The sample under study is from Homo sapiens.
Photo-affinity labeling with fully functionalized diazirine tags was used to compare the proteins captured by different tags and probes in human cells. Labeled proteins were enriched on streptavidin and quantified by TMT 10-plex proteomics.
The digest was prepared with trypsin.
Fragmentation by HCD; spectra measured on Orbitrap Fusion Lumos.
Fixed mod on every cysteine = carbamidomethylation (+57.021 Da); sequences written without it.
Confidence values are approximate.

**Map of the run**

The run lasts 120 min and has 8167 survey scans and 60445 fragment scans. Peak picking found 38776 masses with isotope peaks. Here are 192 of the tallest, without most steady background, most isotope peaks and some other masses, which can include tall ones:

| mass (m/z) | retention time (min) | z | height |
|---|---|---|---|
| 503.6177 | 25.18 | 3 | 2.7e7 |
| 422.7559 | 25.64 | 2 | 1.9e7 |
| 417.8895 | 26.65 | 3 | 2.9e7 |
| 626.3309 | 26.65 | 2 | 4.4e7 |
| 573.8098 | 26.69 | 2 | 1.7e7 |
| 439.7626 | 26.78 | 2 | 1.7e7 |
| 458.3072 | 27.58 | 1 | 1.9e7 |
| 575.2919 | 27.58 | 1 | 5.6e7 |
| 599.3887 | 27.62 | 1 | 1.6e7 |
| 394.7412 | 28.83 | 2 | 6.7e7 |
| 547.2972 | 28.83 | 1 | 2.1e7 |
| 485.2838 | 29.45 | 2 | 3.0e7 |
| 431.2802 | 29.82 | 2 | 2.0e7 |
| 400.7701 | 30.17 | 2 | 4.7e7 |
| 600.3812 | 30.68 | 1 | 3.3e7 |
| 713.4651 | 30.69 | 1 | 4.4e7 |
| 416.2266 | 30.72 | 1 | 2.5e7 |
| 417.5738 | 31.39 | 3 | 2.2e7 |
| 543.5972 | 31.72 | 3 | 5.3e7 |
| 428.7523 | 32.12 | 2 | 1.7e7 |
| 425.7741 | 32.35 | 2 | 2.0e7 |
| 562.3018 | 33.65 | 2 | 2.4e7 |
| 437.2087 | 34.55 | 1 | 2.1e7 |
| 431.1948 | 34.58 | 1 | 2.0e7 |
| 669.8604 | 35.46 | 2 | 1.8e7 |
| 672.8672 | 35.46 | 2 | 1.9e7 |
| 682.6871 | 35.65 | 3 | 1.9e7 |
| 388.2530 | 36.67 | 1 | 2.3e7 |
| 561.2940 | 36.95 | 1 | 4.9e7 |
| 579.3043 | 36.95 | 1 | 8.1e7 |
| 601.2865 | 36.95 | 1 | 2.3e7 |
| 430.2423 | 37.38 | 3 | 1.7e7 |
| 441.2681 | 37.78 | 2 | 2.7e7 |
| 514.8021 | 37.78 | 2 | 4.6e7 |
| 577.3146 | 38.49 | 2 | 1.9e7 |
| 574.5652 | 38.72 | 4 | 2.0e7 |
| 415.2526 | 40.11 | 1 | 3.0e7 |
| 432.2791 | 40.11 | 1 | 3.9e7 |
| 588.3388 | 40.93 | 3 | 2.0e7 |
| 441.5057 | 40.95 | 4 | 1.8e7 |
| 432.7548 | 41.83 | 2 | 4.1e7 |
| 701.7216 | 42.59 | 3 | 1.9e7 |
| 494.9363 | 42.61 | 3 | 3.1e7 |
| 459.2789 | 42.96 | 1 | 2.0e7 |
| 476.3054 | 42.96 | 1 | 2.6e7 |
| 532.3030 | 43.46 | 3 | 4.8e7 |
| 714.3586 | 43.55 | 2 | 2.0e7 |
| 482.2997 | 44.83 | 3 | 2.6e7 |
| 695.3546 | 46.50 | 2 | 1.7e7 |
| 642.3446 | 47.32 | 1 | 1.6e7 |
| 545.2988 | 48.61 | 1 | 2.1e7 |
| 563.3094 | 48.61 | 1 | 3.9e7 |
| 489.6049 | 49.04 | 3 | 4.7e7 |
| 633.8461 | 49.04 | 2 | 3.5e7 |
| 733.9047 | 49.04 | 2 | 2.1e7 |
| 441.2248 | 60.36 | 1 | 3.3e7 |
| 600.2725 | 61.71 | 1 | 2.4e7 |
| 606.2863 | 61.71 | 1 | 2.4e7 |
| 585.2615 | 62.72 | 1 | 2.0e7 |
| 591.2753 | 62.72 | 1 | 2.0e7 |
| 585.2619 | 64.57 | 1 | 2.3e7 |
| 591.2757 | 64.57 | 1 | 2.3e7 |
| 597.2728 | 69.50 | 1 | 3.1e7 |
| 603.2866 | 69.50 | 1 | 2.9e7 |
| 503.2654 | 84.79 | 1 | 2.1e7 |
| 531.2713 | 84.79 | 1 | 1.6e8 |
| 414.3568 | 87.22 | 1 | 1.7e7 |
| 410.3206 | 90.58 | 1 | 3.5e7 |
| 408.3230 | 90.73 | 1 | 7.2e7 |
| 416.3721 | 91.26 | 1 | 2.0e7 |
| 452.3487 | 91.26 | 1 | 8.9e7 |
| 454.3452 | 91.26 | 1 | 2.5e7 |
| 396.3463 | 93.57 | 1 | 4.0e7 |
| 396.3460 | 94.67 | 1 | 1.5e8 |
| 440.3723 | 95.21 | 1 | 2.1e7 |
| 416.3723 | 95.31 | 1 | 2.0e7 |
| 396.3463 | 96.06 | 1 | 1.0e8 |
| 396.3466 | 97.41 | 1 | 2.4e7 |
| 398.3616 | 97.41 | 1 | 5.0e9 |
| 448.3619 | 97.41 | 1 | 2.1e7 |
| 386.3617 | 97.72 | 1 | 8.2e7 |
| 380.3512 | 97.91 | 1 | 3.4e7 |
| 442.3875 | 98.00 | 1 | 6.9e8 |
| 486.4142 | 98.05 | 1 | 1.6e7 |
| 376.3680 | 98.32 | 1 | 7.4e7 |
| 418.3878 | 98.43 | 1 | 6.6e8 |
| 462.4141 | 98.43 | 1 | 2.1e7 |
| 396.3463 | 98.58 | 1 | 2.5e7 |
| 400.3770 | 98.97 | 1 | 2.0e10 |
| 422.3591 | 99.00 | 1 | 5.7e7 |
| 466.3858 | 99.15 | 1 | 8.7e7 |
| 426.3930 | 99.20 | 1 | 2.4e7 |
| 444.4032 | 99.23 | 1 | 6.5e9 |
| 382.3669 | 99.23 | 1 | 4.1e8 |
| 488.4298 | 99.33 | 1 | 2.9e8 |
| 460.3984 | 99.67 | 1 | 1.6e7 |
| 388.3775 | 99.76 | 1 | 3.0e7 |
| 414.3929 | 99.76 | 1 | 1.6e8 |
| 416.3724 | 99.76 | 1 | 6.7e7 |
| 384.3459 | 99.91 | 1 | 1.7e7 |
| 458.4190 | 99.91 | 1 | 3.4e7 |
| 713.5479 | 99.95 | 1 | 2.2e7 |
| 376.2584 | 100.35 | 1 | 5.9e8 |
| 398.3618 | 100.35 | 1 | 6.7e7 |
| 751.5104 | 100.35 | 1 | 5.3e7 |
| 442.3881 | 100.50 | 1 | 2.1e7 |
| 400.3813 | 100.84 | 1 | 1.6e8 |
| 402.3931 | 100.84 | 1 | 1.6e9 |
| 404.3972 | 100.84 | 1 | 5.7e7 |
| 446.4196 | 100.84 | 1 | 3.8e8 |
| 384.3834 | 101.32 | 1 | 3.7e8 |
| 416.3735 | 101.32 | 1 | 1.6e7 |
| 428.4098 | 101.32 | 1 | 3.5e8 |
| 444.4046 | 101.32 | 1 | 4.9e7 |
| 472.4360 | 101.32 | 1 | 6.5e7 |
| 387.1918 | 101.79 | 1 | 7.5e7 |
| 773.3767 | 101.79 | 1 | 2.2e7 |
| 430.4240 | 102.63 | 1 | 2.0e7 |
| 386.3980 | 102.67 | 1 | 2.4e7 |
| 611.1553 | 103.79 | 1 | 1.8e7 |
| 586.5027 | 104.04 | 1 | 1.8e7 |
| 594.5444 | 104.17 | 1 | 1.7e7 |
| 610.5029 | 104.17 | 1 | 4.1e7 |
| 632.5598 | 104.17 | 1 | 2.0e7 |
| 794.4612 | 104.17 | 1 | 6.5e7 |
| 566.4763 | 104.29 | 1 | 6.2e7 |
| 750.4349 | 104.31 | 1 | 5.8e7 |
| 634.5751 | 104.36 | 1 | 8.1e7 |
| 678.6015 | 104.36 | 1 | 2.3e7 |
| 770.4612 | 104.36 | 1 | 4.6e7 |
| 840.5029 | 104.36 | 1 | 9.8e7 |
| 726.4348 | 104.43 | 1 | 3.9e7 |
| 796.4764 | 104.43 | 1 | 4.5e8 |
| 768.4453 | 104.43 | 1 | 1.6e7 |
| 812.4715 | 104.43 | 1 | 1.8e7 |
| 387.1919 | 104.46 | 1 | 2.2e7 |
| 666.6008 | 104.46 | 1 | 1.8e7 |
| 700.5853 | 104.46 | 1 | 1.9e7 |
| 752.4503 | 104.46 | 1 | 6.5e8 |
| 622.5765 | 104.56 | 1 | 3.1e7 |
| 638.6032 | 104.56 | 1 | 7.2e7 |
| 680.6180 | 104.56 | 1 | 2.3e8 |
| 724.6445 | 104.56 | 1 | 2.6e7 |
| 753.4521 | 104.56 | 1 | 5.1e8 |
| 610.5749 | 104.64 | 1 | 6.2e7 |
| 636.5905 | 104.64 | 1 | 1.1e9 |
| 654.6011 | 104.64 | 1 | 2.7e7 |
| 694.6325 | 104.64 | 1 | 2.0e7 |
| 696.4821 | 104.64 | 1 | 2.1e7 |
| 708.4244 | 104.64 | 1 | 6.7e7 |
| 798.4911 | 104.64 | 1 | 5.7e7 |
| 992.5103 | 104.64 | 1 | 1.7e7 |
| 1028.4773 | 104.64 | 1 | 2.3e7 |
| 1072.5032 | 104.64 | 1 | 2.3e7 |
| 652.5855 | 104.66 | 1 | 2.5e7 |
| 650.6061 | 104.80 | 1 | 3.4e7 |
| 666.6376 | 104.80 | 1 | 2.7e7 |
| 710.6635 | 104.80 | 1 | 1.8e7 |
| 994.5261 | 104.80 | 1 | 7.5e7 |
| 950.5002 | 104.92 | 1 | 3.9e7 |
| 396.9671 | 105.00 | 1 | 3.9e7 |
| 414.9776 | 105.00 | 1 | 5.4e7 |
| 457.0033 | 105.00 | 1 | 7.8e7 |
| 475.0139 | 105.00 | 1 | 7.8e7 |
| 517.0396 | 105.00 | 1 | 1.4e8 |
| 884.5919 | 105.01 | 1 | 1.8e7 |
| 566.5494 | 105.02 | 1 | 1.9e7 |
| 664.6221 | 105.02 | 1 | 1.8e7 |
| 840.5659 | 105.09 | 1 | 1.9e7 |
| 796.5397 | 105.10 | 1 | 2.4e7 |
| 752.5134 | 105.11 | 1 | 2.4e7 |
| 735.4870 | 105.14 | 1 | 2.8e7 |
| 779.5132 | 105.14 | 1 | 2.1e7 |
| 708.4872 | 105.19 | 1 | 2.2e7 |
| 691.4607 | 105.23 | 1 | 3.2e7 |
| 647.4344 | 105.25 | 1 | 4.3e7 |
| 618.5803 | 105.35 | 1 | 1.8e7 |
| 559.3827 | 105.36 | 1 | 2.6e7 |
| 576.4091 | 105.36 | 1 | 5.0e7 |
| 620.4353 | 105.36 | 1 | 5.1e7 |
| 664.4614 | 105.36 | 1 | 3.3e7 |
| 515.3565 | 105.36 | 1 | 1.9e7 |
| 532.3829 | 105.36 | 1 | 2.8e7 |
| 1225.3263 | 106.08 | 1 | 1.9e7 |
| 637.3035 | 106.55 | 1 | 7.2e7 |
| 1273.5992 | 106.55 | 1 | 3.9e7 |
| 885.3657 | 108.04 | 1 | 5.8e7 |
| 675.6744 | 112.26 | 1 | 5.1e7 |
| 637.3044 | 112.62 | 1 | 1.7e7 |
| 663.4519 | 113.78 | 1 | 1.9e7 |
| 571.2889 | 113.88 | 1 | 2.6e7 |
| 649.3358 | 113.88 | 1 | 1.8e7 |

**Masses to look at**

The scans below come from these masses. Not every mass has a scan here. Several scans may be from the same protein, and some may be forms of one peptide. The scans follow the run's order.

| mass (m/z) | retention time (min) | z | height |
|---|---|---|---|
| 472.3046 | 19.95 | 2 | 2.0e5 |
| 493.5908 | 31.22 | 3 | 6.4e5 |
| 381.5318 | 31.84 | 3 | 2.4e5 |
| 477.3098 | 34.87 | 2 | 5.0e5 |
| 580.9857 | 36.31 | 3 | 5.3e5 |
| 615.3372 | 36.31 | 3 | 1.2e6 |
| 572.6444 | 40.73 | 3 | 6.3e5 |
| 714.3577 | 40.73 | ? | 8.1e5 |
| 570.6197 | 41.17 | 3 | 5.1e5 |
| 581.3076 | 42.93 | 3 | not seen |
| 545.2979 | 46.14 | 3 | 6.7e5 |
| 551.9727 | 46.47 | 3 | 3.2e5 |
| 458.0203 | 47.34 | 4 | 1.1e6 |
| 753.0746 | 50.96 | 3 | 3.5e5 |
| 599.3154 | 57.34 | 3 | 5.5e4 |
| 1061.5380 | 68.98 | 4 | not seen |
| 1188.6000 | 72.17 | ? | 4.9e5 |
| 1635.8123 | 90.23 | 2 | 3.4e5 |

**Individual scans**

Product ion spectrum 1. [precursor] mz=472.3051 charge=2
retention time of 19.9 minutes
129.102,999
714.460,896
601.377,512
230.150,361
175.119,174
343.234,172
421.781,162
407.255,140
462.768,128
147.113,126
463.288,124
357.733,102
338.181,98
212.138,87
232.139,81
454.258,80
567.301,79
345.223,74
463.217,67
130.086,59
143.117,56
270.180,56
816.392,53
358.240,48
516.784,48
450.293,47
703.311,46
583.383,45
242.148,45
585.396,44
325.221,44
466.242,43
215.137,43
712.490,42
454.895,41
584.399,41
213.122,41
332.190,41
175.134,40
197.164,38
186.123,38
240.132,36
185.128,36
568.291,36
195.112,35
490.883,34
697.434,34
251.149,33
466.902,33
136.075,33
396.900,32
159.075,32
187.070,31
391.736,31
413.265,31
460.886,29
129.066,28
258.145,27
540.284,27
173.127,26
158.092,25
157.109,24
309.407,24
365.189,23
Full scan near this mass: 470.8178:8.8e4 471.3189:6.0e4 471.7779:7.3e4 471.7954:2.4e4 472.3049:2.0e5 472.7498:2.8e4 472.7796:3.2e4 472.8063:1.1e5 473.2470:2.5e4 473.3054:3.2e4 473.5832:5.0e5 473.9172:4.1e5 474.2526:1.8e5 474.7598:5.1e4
Assignments: 175.12 y1 +R, 232.14 y2 +G, 345.22 y3 +L, 601.38 y5 +QK, 714.46 y6 +I, 357.73 y6^2, 421.78 y7^2 +K, 230.15 b2 +TK, 343.23 b3 +I, 157.11 y1-H2O, 158.09 y1-NH3, 697.43 y6-NH3, 413.27 y7-NH3^2, 212.14 b2-H2O, 213.12 b2-NH3, 325.22 b3-H2O, 454.26 b4-NH3, 242.15 internal-IQ
Peptide matches:
1. TKIQKLGR 99%
From: ATP synthase peripheral stalk subunit OSCP, mitochondrial (ATP5PO, P48047)

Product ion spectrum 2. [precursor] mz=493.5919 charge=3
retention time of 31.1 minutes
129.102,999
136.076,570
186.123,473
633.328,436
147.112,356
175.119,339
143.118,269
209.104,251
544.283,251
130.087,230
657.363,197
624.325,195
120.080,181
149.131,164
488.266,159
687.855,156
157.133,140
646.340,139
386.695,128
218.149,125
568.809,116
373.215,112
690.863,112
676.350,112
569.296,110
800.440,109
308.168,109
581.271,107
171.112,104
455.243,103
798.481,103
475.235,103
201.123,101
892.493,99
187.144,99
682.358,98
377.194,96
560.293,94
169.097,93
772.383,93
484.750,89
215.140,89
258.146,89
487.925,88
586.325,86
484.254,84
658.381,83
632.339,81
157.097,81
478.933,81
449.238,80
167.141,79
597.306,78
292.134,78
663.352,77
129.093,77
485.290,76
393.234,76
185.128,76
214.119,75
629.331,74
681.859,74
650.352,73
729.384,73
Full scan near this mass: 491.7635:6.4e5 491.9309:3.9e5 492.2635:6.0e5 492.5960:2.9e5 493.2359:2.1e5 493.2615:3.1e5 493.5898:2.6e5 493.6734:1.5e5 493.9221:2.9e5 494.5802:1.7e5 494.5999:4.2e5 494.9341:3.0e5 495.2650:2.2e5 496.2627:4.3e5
Assignments: 175.12 y1 +R, 373.22 y3 +PT, 544.28 y5 +GN, 657.36 y6 +L, 393.23 y7^2 +K, 568.81 y10^2 +SYT, 633.33 y11^2 +E, 214.12 b2 +NV, 560.29 y10-NH3^2, 624.33 y11-H2O^2, 186.12 a2, 136.08 Imm-Y
Peptide matches:
1. NVESYTKLGNPTR 99%
From: Dolichyl-diphosphooligosaccharide--protein glycosyltransferase subunit 1 (RPN1, P04843)

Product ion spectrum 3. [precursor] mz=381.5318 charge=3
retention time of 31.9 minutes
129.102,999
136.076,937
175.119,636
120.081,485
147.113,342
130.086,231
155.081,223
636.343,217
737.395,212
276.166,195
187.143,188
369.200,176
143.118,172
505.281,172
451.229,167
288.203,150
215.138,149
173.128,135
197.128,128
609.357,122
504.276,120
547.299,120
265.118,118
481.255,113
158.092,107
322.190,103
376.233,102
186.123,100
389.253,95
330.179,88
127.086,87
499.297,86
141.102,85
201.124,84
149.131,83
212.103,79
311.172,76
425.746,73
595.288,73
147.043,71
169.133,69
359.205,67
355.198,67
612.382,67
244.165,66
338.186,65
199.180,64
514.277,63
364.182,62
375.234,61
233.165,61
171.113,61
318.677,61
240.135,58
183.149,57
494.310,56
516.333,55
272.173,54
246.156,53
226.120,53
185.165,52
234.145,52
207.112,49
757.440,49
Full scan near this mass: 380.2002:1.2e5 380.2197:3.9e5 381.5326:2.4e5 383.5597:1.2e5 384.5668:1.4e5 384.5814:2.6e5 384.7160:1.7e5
Assignments: 175.12 y1 +R, 451.23 y3 +FE, 226.12 y3^2, 636.34 y5 +GK, 318.68 y5^2, 737.40 y6 +T, 369.20 y6^2, 425.75 y7^2 +L, 158.09 y1-NH3, 481.26 y8-H2O^2, 265.12 a2, 120.08 Imm-F, 136.08 Imm-Y
Peptide matches:
1. YELTGKFER 99%
From: Annexin A6 (ANXA6, P08133)

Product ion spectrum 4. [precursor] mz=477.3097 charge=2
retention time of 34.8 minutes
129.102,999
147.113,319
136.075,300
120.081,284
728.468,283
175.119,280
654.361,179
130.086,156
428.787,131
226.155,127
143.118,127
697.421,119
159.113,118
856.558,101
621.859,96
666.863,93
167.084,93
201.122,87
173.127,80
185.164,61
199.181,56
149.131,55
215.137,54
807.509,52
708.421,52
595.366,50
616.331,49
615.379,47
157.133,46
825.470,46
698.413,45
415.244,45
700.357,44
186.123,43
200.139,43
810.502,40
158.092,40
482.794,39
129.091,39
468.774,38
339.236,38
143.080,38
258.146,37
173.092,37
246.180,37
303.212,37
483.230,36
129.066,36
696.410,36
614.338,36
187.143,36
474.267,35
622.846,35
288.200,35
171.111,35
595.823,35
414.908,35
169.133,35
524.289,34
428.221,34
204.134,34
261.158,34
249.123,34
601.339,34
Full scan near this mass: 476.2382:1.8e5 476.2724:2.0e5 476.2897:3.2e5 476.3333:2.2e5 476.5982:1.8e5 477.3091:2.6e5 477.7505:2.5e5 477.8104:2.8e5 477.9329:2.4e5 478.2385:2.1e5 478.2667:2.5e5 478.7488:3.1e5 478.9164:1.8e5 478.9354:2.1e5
Assignments: 147.11 y1 +K, 246.18 y2 +V, 615.38 y5 +QQL, 728.47 y6 +I, 856.56 y7 +K, 428.79 y7^2, 226.16 b2 +PK, 339.24 b3 +I, 595.37 b5 +QQ, 807.51 b7 +LV, 129.10 y1-H2O, 130.09 y1-NH3
Peptide matches:
1. PKIQQLVK 99%
From: Endoplasmic reticulum chaperone BiP (HSPA5, P11021)

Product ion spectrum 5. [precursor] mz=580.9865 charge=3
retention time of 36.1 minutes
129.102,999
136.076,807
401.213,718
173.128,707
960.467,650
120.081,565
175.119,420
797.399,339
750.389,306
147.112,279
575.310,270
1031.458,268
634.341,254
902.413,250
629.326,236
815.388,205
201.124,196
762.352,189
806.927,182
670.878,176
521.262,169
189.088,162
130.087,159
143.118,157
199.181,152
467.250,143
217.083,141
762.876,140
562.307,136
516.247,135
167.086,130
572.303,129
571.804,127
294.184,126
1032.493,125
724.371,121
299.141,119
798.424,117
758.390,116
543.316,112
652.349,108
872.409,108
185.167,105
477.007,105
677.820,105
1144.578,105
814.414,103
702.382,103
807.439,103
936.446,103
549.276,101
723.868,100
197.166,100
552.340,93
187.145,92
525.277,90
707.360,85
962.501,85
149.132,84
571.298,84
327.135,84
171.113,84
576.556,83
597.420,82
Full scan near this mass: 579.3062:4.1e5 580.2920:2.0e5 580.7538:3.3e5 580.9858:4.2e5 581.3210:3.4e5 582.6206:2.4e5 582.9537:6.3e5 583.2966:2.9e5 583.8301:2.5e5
Assignments: 175.12 y1 +R, 401.21 y3 +PE, 516.25 y4 +D, 629.33 y5 +L, 815.39 y7 +GE, 902.41 y8 +S, 1031.46 y9 +E, 750.39 y13^2, 806.93 y14^2 +I, 597.42 b5, 670.88 b12^2, 798.42 y14-NH3^2, 575.31 prec-NH3^3
Peptide matches:
1. KILNKIESGELDPER 99%
From: Ras-related protein Rab-4A (RAB4A, P20338)

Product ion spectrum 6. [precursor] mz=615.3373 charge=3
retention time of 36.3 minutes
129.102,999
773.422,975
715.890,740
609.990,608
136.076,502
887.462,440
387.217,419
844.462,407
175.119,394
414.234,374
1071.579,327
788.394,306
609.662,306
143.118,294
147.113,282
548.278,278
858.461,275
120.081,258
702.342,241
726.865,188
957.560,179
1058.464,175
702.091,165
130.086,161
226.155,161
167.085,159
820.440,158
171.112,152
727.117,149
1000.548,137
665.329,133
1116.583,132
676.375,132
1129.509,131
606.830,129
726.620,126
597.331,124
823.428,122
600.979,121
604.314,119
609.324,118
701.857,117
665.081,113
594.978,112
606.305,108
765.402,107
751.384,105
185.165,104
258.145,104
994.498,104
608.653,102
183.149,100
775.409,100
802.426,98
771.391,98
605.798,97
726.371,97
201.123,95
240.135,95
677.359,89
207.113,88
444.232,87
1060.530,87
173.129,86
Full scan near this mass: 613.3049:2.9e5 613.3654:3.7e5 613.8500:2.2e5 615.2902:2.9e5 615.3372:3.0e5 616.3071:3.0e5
Assignments: 175.12 y1 +R, 548.28 y6, 676.38 y7 +K, 773.42 y8 +P, 387.22 y8^2, 844.46 y9 +A, 957.56 y10 +L, 715.89 y14^2, 858.46 y17^2 +GLD, 414.23 b4, 788.39 b7 +PYN, 887.46 b8 +V, 444.23 b8^2, 1000.55 b9 +L, 1071.58 b10 +A, 609.66 prec-NH3^3, 143.12 internal-GL-CO, 171.11 internal-GL, 226.16 internal-PK, 136.08 Imm-Y, 609.99 prec-NH3^3 13C
Peptide matches:
1. KGLDPYNVLAPKGASGTR 99%
From: Cytochrome c oxidase subunit 5B, mitochondrial (COX5B, P10606)

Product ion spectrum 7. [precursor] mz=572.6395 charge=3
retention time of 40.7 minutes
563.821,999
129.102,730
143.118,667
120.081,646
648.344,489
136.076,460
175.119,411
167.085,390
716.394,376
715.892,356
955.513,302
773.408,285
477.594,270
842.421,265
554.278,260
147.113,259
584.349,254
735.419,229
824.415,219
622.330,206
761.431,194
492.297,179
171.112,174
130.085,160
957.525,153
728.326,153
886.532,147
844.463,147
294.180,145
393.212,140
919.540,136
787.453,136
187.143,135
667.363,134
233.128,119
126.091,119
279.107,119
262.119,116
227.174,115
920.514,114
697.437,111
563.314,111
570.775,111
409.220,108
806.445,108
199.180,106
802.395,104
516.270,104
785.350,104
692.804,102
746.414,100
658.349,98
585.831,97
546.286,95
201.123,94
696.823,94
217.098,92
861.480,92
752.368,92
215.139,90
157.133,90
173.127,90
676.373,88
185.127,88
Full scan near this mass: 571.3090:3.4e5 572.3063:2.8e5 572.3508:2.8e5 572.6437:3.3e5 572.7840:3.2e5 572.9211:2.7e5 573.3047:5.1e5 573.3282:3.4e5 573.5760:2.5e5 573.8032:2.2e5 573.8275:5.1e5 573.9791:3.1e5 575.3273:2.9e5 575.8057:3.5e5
Against scan 6, the neutral mass is about 128.09 Da lighter. Shared peaks include scan 6's y1, y7, y9 and y14^2.
Assignments: 175.12 y1 +R, 676.37 y7, 844.46 y9 +AP, 585.83 y12^2 +NVL, 667.36 y13^2 +Y, 715.89 y14^2 +P, 477.59 y14^3, 773.41 y15^2 +D, 171.11 b2 +GL, 143.12 a2, 136.08 Imm-Y, 716.39 y14^2 13C
Peptide matches:
1. GLDPYNVLAPKGASGTR 90%
From: Cytochrome c oxidase subunit 5B, mitochondrial (COX5B, P10606)
Probable second peptide in the scan: QPLALNVAYR, 2+, precursor 572.83. Ions: 409.22 y3, 622.33 y5, 806.45 y7, 919.54 y8

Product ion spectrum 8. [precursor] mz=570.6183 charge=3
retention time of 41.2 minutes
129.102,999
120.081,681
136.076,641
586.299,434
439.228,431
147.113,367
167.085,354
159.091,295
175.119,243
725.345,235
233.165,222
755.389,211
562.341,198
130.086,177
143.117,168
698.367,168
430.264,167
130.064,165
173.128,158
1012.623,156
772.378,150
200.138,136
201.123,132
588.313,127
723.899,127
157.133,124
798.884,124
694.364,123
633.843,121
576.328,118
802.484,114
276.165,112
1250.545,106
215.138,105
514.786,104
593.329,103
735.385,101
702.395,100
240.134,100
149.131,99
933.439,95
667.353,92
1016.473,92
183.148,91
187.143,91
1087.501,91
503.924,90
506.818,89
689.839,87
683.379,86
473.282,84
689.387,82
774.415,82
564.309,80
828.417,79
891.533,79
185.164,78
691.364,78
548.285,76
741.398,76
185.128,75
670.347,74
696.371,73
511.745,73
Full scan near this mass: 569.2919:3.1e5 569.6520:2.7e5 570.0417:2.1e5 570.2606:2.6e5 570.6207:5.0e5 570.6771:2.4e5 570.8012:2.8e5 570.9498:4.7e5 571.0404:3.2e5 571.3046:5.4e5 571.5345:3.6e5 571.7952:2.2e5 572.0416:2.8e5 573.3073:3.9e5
Assignments: 147.11 y1 +K, 430.26 y4 +PSV, 593.33 y5 +Y, 694.36 y6 +T, 1087.50 y9 +YDD, 1250.55 y10 +Y, 689.84 y11^2 +K, 725.35 y12^2 +A, 798.88 y13^2 +F, 1016.47 b8, 129.10 y1-H2O, 130.09 y1-NH3, 233.17 a2, 120.08 Imm-F, 136.08 Imm-Y
Peptide matches:
1. LFAKYYDDTYPSVK 99%
From: Coatomer subunit zeta-1 (COPZ1, P61923)

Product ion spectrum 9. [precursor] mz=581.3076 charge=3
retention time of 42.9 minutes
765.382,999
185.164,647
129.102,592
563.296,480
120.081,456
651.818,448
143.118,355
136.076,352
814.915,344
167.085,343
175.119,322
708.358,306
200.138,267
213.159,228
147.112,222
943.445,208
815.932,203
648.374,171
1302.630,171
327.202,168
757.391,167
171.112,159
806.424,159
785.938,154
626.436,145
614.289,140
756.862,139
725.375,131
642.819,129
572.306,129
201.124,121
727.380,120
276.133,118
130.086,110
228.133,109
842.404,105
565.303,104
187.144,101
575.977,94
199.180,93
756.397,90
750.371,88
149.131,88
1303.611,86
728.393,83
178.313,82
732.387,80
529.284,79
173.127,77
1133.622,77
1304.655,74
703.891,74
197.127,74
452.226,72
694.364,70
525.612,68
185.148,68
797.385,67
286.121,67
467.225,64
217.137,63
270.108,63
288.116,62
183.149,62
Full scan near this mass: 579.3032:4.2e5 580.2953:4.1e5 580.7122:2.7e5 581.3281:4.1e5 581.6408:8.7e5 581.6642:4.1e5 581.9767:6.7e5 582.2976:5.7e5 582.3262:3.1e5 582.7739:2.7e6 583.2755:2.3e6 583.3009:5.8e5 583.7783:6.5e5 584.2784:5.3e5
Assignments: 175.12 y1 +R, 467.23 y3 +YE, 614.29 y4 +F, 727.38 y5 +L, 842.40 y6 +D, 943.45 y7 +T, 1302.63 y11, 651.82 y11^2, 708.36 y12^2 +L, 765.38 y13^2 +N, 814.92 y14^2 +V, 213.16 b2 +IV, 327.20 b3 +N, 642.82 y11-H2O^2, 756.86 y13-NH3^2, 185.16 a2, 143.12 internal-LG-CO, 171.11 internal-LG, 200.14 internal-NL-CO, 228.13 internal-NL, 120.08 Imm-F, 136.08 Imm-Y
Peptide matches:
1. IVNLGSSKTDLFYER 99%
From: PHD finger-like domain-containing protein 5A (PHF5A, Q7RTV0)

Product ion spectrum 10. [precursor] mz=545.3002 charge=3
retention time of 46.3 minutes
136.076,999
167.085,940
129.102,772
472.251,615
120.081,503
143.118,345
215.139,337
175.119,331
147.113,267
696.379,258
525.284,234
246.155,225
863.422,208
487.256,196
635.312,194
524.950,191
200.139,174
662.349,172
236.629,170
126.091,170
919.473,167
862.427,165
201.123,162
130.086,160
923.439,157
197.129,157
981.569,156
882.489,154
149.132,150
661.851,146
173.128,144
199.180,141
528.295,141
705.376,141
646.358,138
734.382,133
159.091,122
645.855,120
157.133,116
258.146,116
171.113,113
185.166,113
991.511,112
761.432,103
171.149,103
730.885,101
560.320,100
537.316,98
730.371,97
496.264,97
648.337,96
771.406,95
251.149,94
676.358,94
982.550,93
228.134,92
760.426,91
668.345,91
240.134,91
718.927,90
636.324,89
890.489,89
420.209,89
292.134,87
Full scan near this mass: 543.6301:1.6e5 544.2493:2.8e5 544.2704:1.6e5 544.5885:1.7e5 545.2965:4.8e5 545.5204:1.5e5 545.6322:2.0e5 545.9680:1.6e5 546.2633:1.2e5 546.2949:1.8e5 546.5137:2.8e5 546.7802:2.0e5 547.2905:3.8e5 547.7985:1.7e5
Assignments: 175.12 y1 +R, 246.16 y2 +A, 472.25 y4 +PE, 236.63 y4^2, 635.31 y5 +Y, 734.38 y6 +V, 863.42 y7 +E, 991.51 y8 +K, 496.26 y8^2, 645.86 y11^2 +SLV, 696.38 y12^2 +T, 487.26 y8-H2O^2, 882.49 b8-H2O, 981.57 b9-H2O, 982.55 b9-NH3, 215.14 a2, 136.08 Imm-Y, 646.36 y11^2 13C
Peptide matches:
1. ELTSLVKEVYPEAR 90%
From: Histone deacetylase complex subunit SAP18 (SAP18, O00422)

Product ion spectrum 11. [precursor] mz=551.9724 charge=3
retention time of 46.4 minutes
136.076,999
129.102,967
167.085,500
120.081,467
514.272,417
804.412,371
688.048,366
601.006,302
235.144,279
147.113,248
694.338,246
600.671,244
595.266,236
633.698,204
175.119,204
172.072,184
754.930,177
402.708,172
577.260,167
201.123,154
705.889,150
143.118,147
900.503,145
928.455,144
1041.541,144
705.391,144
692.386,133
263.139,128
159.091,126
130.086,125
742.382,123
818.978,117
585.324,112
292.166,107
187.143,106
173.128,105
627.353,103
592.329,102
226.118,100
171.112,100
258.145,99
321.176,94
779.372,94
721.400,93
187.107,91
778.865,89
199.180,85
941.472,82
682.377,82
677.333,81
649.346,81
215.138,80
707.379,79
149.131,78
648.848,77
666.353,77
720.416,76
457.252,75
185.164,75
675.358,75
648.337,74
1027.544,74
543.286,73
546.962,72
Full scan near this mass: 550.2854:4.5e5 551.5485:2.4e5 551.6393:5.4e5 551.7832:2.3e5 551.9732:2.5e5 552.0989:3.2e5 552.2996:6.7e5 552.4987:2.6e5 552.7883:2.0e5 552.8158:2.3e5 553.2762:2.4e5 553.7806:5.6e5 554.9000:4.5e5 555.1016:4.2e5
Assignments: 175.12 y1 +R, 457.25 y4 +GQP, 514.27 y5 +G, 627.35 y6 +I, 742.38 y7 +D, 928.46 y8 +W, 1041.54 y9 +L, 585.32 y10^2 +K, 692.39 y12^2 +TI, 172.07 b2 +GN, 1027.54 b9, 159.09 Imm-W
Peptide matches:
1. GNVTIKLWDIGGQPR 50%
2. GNVTIKIWDIGGQPR 50%
From: ADP-ribosylation factor-like protein 8B (ARL8B, Q9NVJ2) (or a close relative)

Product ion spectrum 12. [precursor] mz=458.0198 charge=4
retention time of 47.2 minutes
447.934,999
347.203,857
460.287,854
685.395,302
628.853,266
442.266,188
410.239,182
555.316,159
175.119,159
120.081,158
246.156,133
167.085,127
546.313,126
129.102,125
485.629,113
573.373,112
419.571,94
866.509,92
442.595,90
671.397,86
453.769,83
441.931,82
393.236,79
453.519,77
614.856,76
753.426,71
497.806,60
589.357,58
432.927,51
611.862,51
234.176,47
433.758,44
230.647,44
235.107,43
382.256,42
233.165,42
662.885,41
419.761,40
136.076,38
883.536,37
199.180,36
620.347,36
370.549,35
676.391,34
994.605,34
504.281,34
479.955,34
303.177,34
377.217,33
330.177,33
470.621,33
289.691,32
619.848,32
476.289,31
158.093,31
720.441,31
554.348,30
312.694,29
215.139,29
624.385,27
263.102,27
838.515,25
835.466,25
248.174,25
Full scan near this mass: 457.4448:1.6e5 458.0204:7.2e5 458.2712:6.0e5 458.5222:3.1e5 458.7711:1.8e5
Assignments: 175.12 y1 +R, 866.51 y8, 433.76 y8^2, 611.86 y11^2 +SIR, 676.39 y12^2 +E, 476.29 b4, 685.40 b12^2, 158.09 y1-NH3, 120.08 Imm-F
Peptide matches:
1. LSKFESIRHSIAGIIR with an M+2 precursor 30%
2. anything else 70%
From: Tyrosine-protein kinase Fer (FER, P16591), if the peptide is right

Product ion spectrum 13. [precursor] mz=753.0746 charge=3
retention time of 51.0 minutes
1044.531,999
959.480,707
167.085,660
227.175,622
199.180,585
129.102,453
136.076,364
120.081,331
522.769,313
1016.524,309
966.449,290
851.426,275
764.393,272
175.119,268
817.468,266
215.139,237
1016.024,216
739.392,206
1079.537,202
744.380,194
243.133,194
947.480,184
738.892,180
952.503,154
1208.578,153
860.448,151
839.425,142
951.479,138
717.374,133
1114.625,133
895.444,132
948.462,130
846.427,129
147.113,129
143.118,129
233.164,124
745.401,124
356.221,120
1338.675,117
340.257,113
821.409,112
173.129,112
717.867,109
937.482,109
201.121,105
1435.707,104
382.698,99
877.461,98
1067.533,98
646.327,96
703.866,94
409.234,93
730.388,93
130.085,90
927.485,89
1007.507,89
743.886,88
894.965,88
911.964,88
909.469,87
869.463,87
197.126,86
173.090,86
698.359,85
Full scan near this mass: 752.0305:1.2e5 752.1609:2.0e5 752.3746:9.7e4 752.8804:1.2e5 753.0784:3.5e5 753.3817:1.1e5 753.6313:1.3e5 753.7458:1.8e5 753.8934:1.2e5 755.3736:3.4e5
Assignments: 175.12 y1 +R, 764.39 y6, 382.70 y6^2, 851.43 y7 +S, 966.45 y8 +D, 1079.54 y9 +I, 1208.58 y10 +E, 1435.71 y12 +NI, 846.43 y15^2 +GAK, 959.48 y17^2 +PE, 1016.02 y18^2 +L, 227.18 b2 +II, 340.26 b3 +L, 877.46 b16^2, 1007.51 y18-NH3^2, 738.89 b14-NH3^2, 199.18 a2, 356.22 internal-IEI, 136.08 Imm-Y, 739.39 b14-NH3^2 13C, 1016.52 y18^2 13C
Peptide matches:
1. IILPEGAKNIEIDSPYEISR 99%
From: Dolichyl-diphosphooligosaccharide--protein glycosyltransferase subunit 1 (RPN1, P04843)

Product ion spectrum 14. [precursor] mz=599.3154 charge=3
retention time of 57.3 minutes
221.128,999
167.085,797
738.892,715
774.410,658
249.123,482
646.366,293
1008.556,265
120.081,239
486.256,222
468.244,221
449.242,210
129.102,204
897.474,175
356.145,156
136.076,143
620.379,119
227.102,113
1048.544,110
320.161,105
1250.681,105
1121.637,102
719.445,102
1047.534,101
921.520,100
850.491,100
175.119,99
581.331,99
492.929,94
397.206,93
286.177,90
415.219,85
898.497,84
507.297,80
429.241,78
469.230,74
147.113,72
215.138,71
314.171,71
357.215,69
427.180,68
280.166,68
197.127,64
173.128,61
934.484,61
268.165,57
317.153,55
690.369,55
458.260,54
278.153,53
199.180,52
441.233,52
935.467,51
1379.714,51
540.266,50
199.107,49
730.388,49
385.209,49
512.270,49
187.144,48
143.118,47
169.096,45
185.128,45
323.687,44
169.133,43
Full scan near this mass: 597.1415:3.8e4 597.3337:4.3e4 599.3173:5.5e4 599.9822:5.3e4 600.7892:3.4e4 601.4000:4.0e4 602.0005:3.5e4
Assignments: 147.11 y1 +K, 278.15 y2 +M, 507.30 y4 +TK, 620.38 y5 +L, 719.45 y6 +V, 850.49 y7 +M, 921.52 y8 +A, 1008.56 y9 +S, 1121.64 y10 +I, 1250.68 y11 +E, 1379.71 y12 +E, 690.37 y12^2, 738.89 y13^2 +P, 492.93 y13^3, 774.41 y14^2 +A, 249.12 b2 +TF, 320.16 b3 +A, 129.10 y1-H2O, 730.39 y13-NH3^2, 221.13 a2, 169.10 internal-AP, 187.14 internal-LT-CO, 197.13 internal-LT-H2O, 199.11 internal-PE-CO, 215.14 internal-LT, 227.10 internal-PE, 356.15 internal-PEE, 427.18 internal-APEE, 469.23 internal-PEEI, 120.08 Imm-F
Peptide matches:
1. TFAPEEISAMVLTKMK 99%
From: Endoplasmic reticulum chaperone BiP (HSPA5, P11021)

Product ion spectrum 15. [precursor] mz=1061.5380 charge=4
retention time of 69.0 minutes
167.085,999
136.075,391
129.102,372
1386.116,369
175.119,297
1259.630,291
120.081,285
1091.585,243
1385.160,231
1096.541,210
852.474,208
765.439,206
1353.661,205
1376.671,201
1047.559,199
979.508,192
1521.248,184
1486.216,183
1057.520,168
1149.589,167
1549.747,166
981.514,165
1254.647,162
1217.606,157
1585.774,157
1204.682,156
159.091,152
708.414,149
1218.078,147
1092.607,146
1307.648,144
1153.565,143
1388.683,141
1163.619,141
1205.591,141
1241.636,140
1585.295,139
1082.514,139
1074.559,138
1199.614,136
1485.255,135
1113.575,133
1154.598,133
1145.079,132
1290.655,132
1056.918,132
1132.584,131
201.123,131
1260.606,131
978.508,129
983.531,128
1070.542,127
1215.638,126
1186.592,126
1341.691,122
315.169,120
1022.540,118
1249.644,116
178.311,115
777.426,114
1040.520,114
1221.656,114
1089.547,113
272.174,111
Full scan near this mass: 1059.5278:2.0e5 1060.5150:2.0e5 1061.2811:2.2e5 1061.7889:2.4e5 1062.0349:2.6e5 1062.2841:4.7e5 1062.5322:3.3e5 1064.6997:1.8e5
Assignments: 175.12 y1 +R, 708.41 y6, 765.44 y7 +G, 777.43 b6, 978.51 b9 +GGS, 1091.59 b10 +I, 1204.68 b11 +L, 1307.65 b23^2, 1074.56 b10-NH3, 315.17 internal-IGGS, 120.08 Imm-F, 136.08 Imm-Y, 159.09 Imm-W, 979.51 b9 13C
Peptide matches:
1. KYSVWIGGSILASLSTFQQM(+15.99)WITKQEYDEAGPSIVHR with an M+1 precursor 55%
2. anything else 45%
From: Actin, alpha skeletal muscle (ACTA1, P68133), if the peptide is right

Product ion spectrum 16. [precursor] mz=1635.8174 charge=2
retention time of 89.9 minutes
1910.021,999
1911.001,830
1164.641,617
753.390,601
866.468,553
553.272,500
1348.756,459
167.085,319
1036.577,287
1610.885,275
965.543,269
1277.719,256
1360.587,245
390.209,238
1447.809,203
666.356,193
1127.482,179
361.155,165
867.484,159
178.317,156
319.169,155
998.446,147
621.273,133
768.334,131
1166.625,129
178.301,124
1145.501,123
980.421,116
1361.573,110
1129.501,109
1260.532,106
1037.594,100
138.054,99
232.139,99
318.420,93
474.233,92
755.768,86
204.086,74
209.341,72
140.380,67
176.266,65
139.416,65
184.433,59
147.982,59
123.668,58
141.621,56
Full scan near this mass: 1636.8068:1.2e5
Assignments: 232.14 y2 +GR, 319.17 y3 +S, 390.21 y4 +A, 553.27 y5 +Y, 666.36 y6 +L, 753.39 y7 +S, 866.47 y8 +L, 965.54 y9 +V, 1036.58 y10 +A, 1164.64 y11 +Q, 1277.72 y12 +I, 1348.76 y13 +A, 1447.81 y14 +V, 1610.89 y15 +Y, 1910.02 y18 +PAM, 361.16 b3 +MTQ, 474.23 b4 +I, 621.27 b5 +M(+15.99), 768.33 b6 +F, 998.45 b8 +ET, 1145.50 b9 +F, 980.42 b8-H2O, 1127.48 b9-H2O
Peptide matches:
1. MTQIM(+15.99)FETFNVPAMYVAIQAVLSLYASGR with an M+3 precursor 70%
2. MTQIM(+15.99)FETFN(+0.98)VPAMYVAIQAVLSLYASGR with an M+2 precursor 15%
3. anything else 15%
From: Actin, alpha skeletal muscle (ACTA1, P68133) (or a close relative)

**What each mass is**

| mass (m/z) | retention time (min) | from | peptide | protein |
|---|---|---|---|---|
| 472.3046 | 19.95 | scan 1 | TKIQKLGR | ATP5PO |
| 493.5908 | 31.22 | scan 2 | NVESYTKLGNPTR | RPN1 |
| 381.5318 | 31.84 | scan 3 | YELTGKFER | ANXA6 |
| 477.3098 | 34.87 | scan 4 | PKIQQLVK | HSPA5 |
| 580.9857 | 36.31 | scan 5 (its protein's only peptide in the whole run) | KILNKIESGELDPER | RAB4A (rests on one peptide) |
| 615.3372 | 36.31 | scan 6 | KGLDPYNVLAPKGASGTR | COX5B |
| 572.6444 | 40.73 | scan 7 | GLDPYNVLAPKGASGTR | COX5B |
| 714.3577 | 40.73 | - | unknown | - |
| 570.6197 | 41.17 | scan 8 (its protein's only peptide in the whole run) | LFAKYYDDTYPSVK | COPZ1 (rests on one peptide) |
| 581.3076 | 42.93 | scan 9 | IVNLGSSKTDLFYER | PHF5A |
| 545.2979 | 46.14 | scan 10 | ELTSLVKEVYPEAR | SAP18 |
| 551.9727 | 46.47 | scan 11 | GNVTIKLWDIGGQPR (I or L uncertain) | ARL8B (or a close relative) |
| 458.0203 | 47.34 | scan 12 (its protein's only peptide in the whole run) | LSKFESIRHSIAGIIR with an M+2 precursor (only a guess) | FER, if the peptide is right (rests on one peptide) |
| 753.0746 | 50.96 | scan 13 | IILPEGAKNIEIDSPYEISR | RPN1 |
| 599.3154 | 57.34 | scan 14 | TFAPEEISAMVLTKMK | HSPA5 |
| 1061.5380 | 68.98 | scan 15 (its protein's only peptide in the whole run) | KYSVWIGGSILASLSTFQQM(+15.99)WITKQEYDEAGPSIVHR with an M+1 precursor (uncertain) | ACTA1, if the peptide is right (rests on one peptide) |
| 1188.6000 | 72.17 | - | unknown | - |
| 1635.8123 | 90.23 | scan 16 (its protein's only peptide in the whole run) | MTQIM(+15.99)FETFNVPAMYVAIQAVLSLYASGR with an M+3 precursor (uncertain) | ACTA1 (or a close relative) (rests on one peptide) |

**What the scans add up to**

- Scans 2 and 13: 2 peptides of Dolichyl-diphosphooligosaccharide--protein glycosyltransferase subunit 1 (RPN1, P04843). These scans cover residues 181-193 and 372-391 of its 607 residues.
- Scans 4 and 14: 2 peptides of Endoplasmic reticulum chaperone BiP (HSPA5, P11021). These scans cover residues 139-154 and 369-376 of its 654 residues.
- Scans 6 and 7: 2 peptides of Cytochrome c oxidase subunit 5B, mitochondrial (COX5B, P10606). These scans cover residues 57-74 of its 129 residues.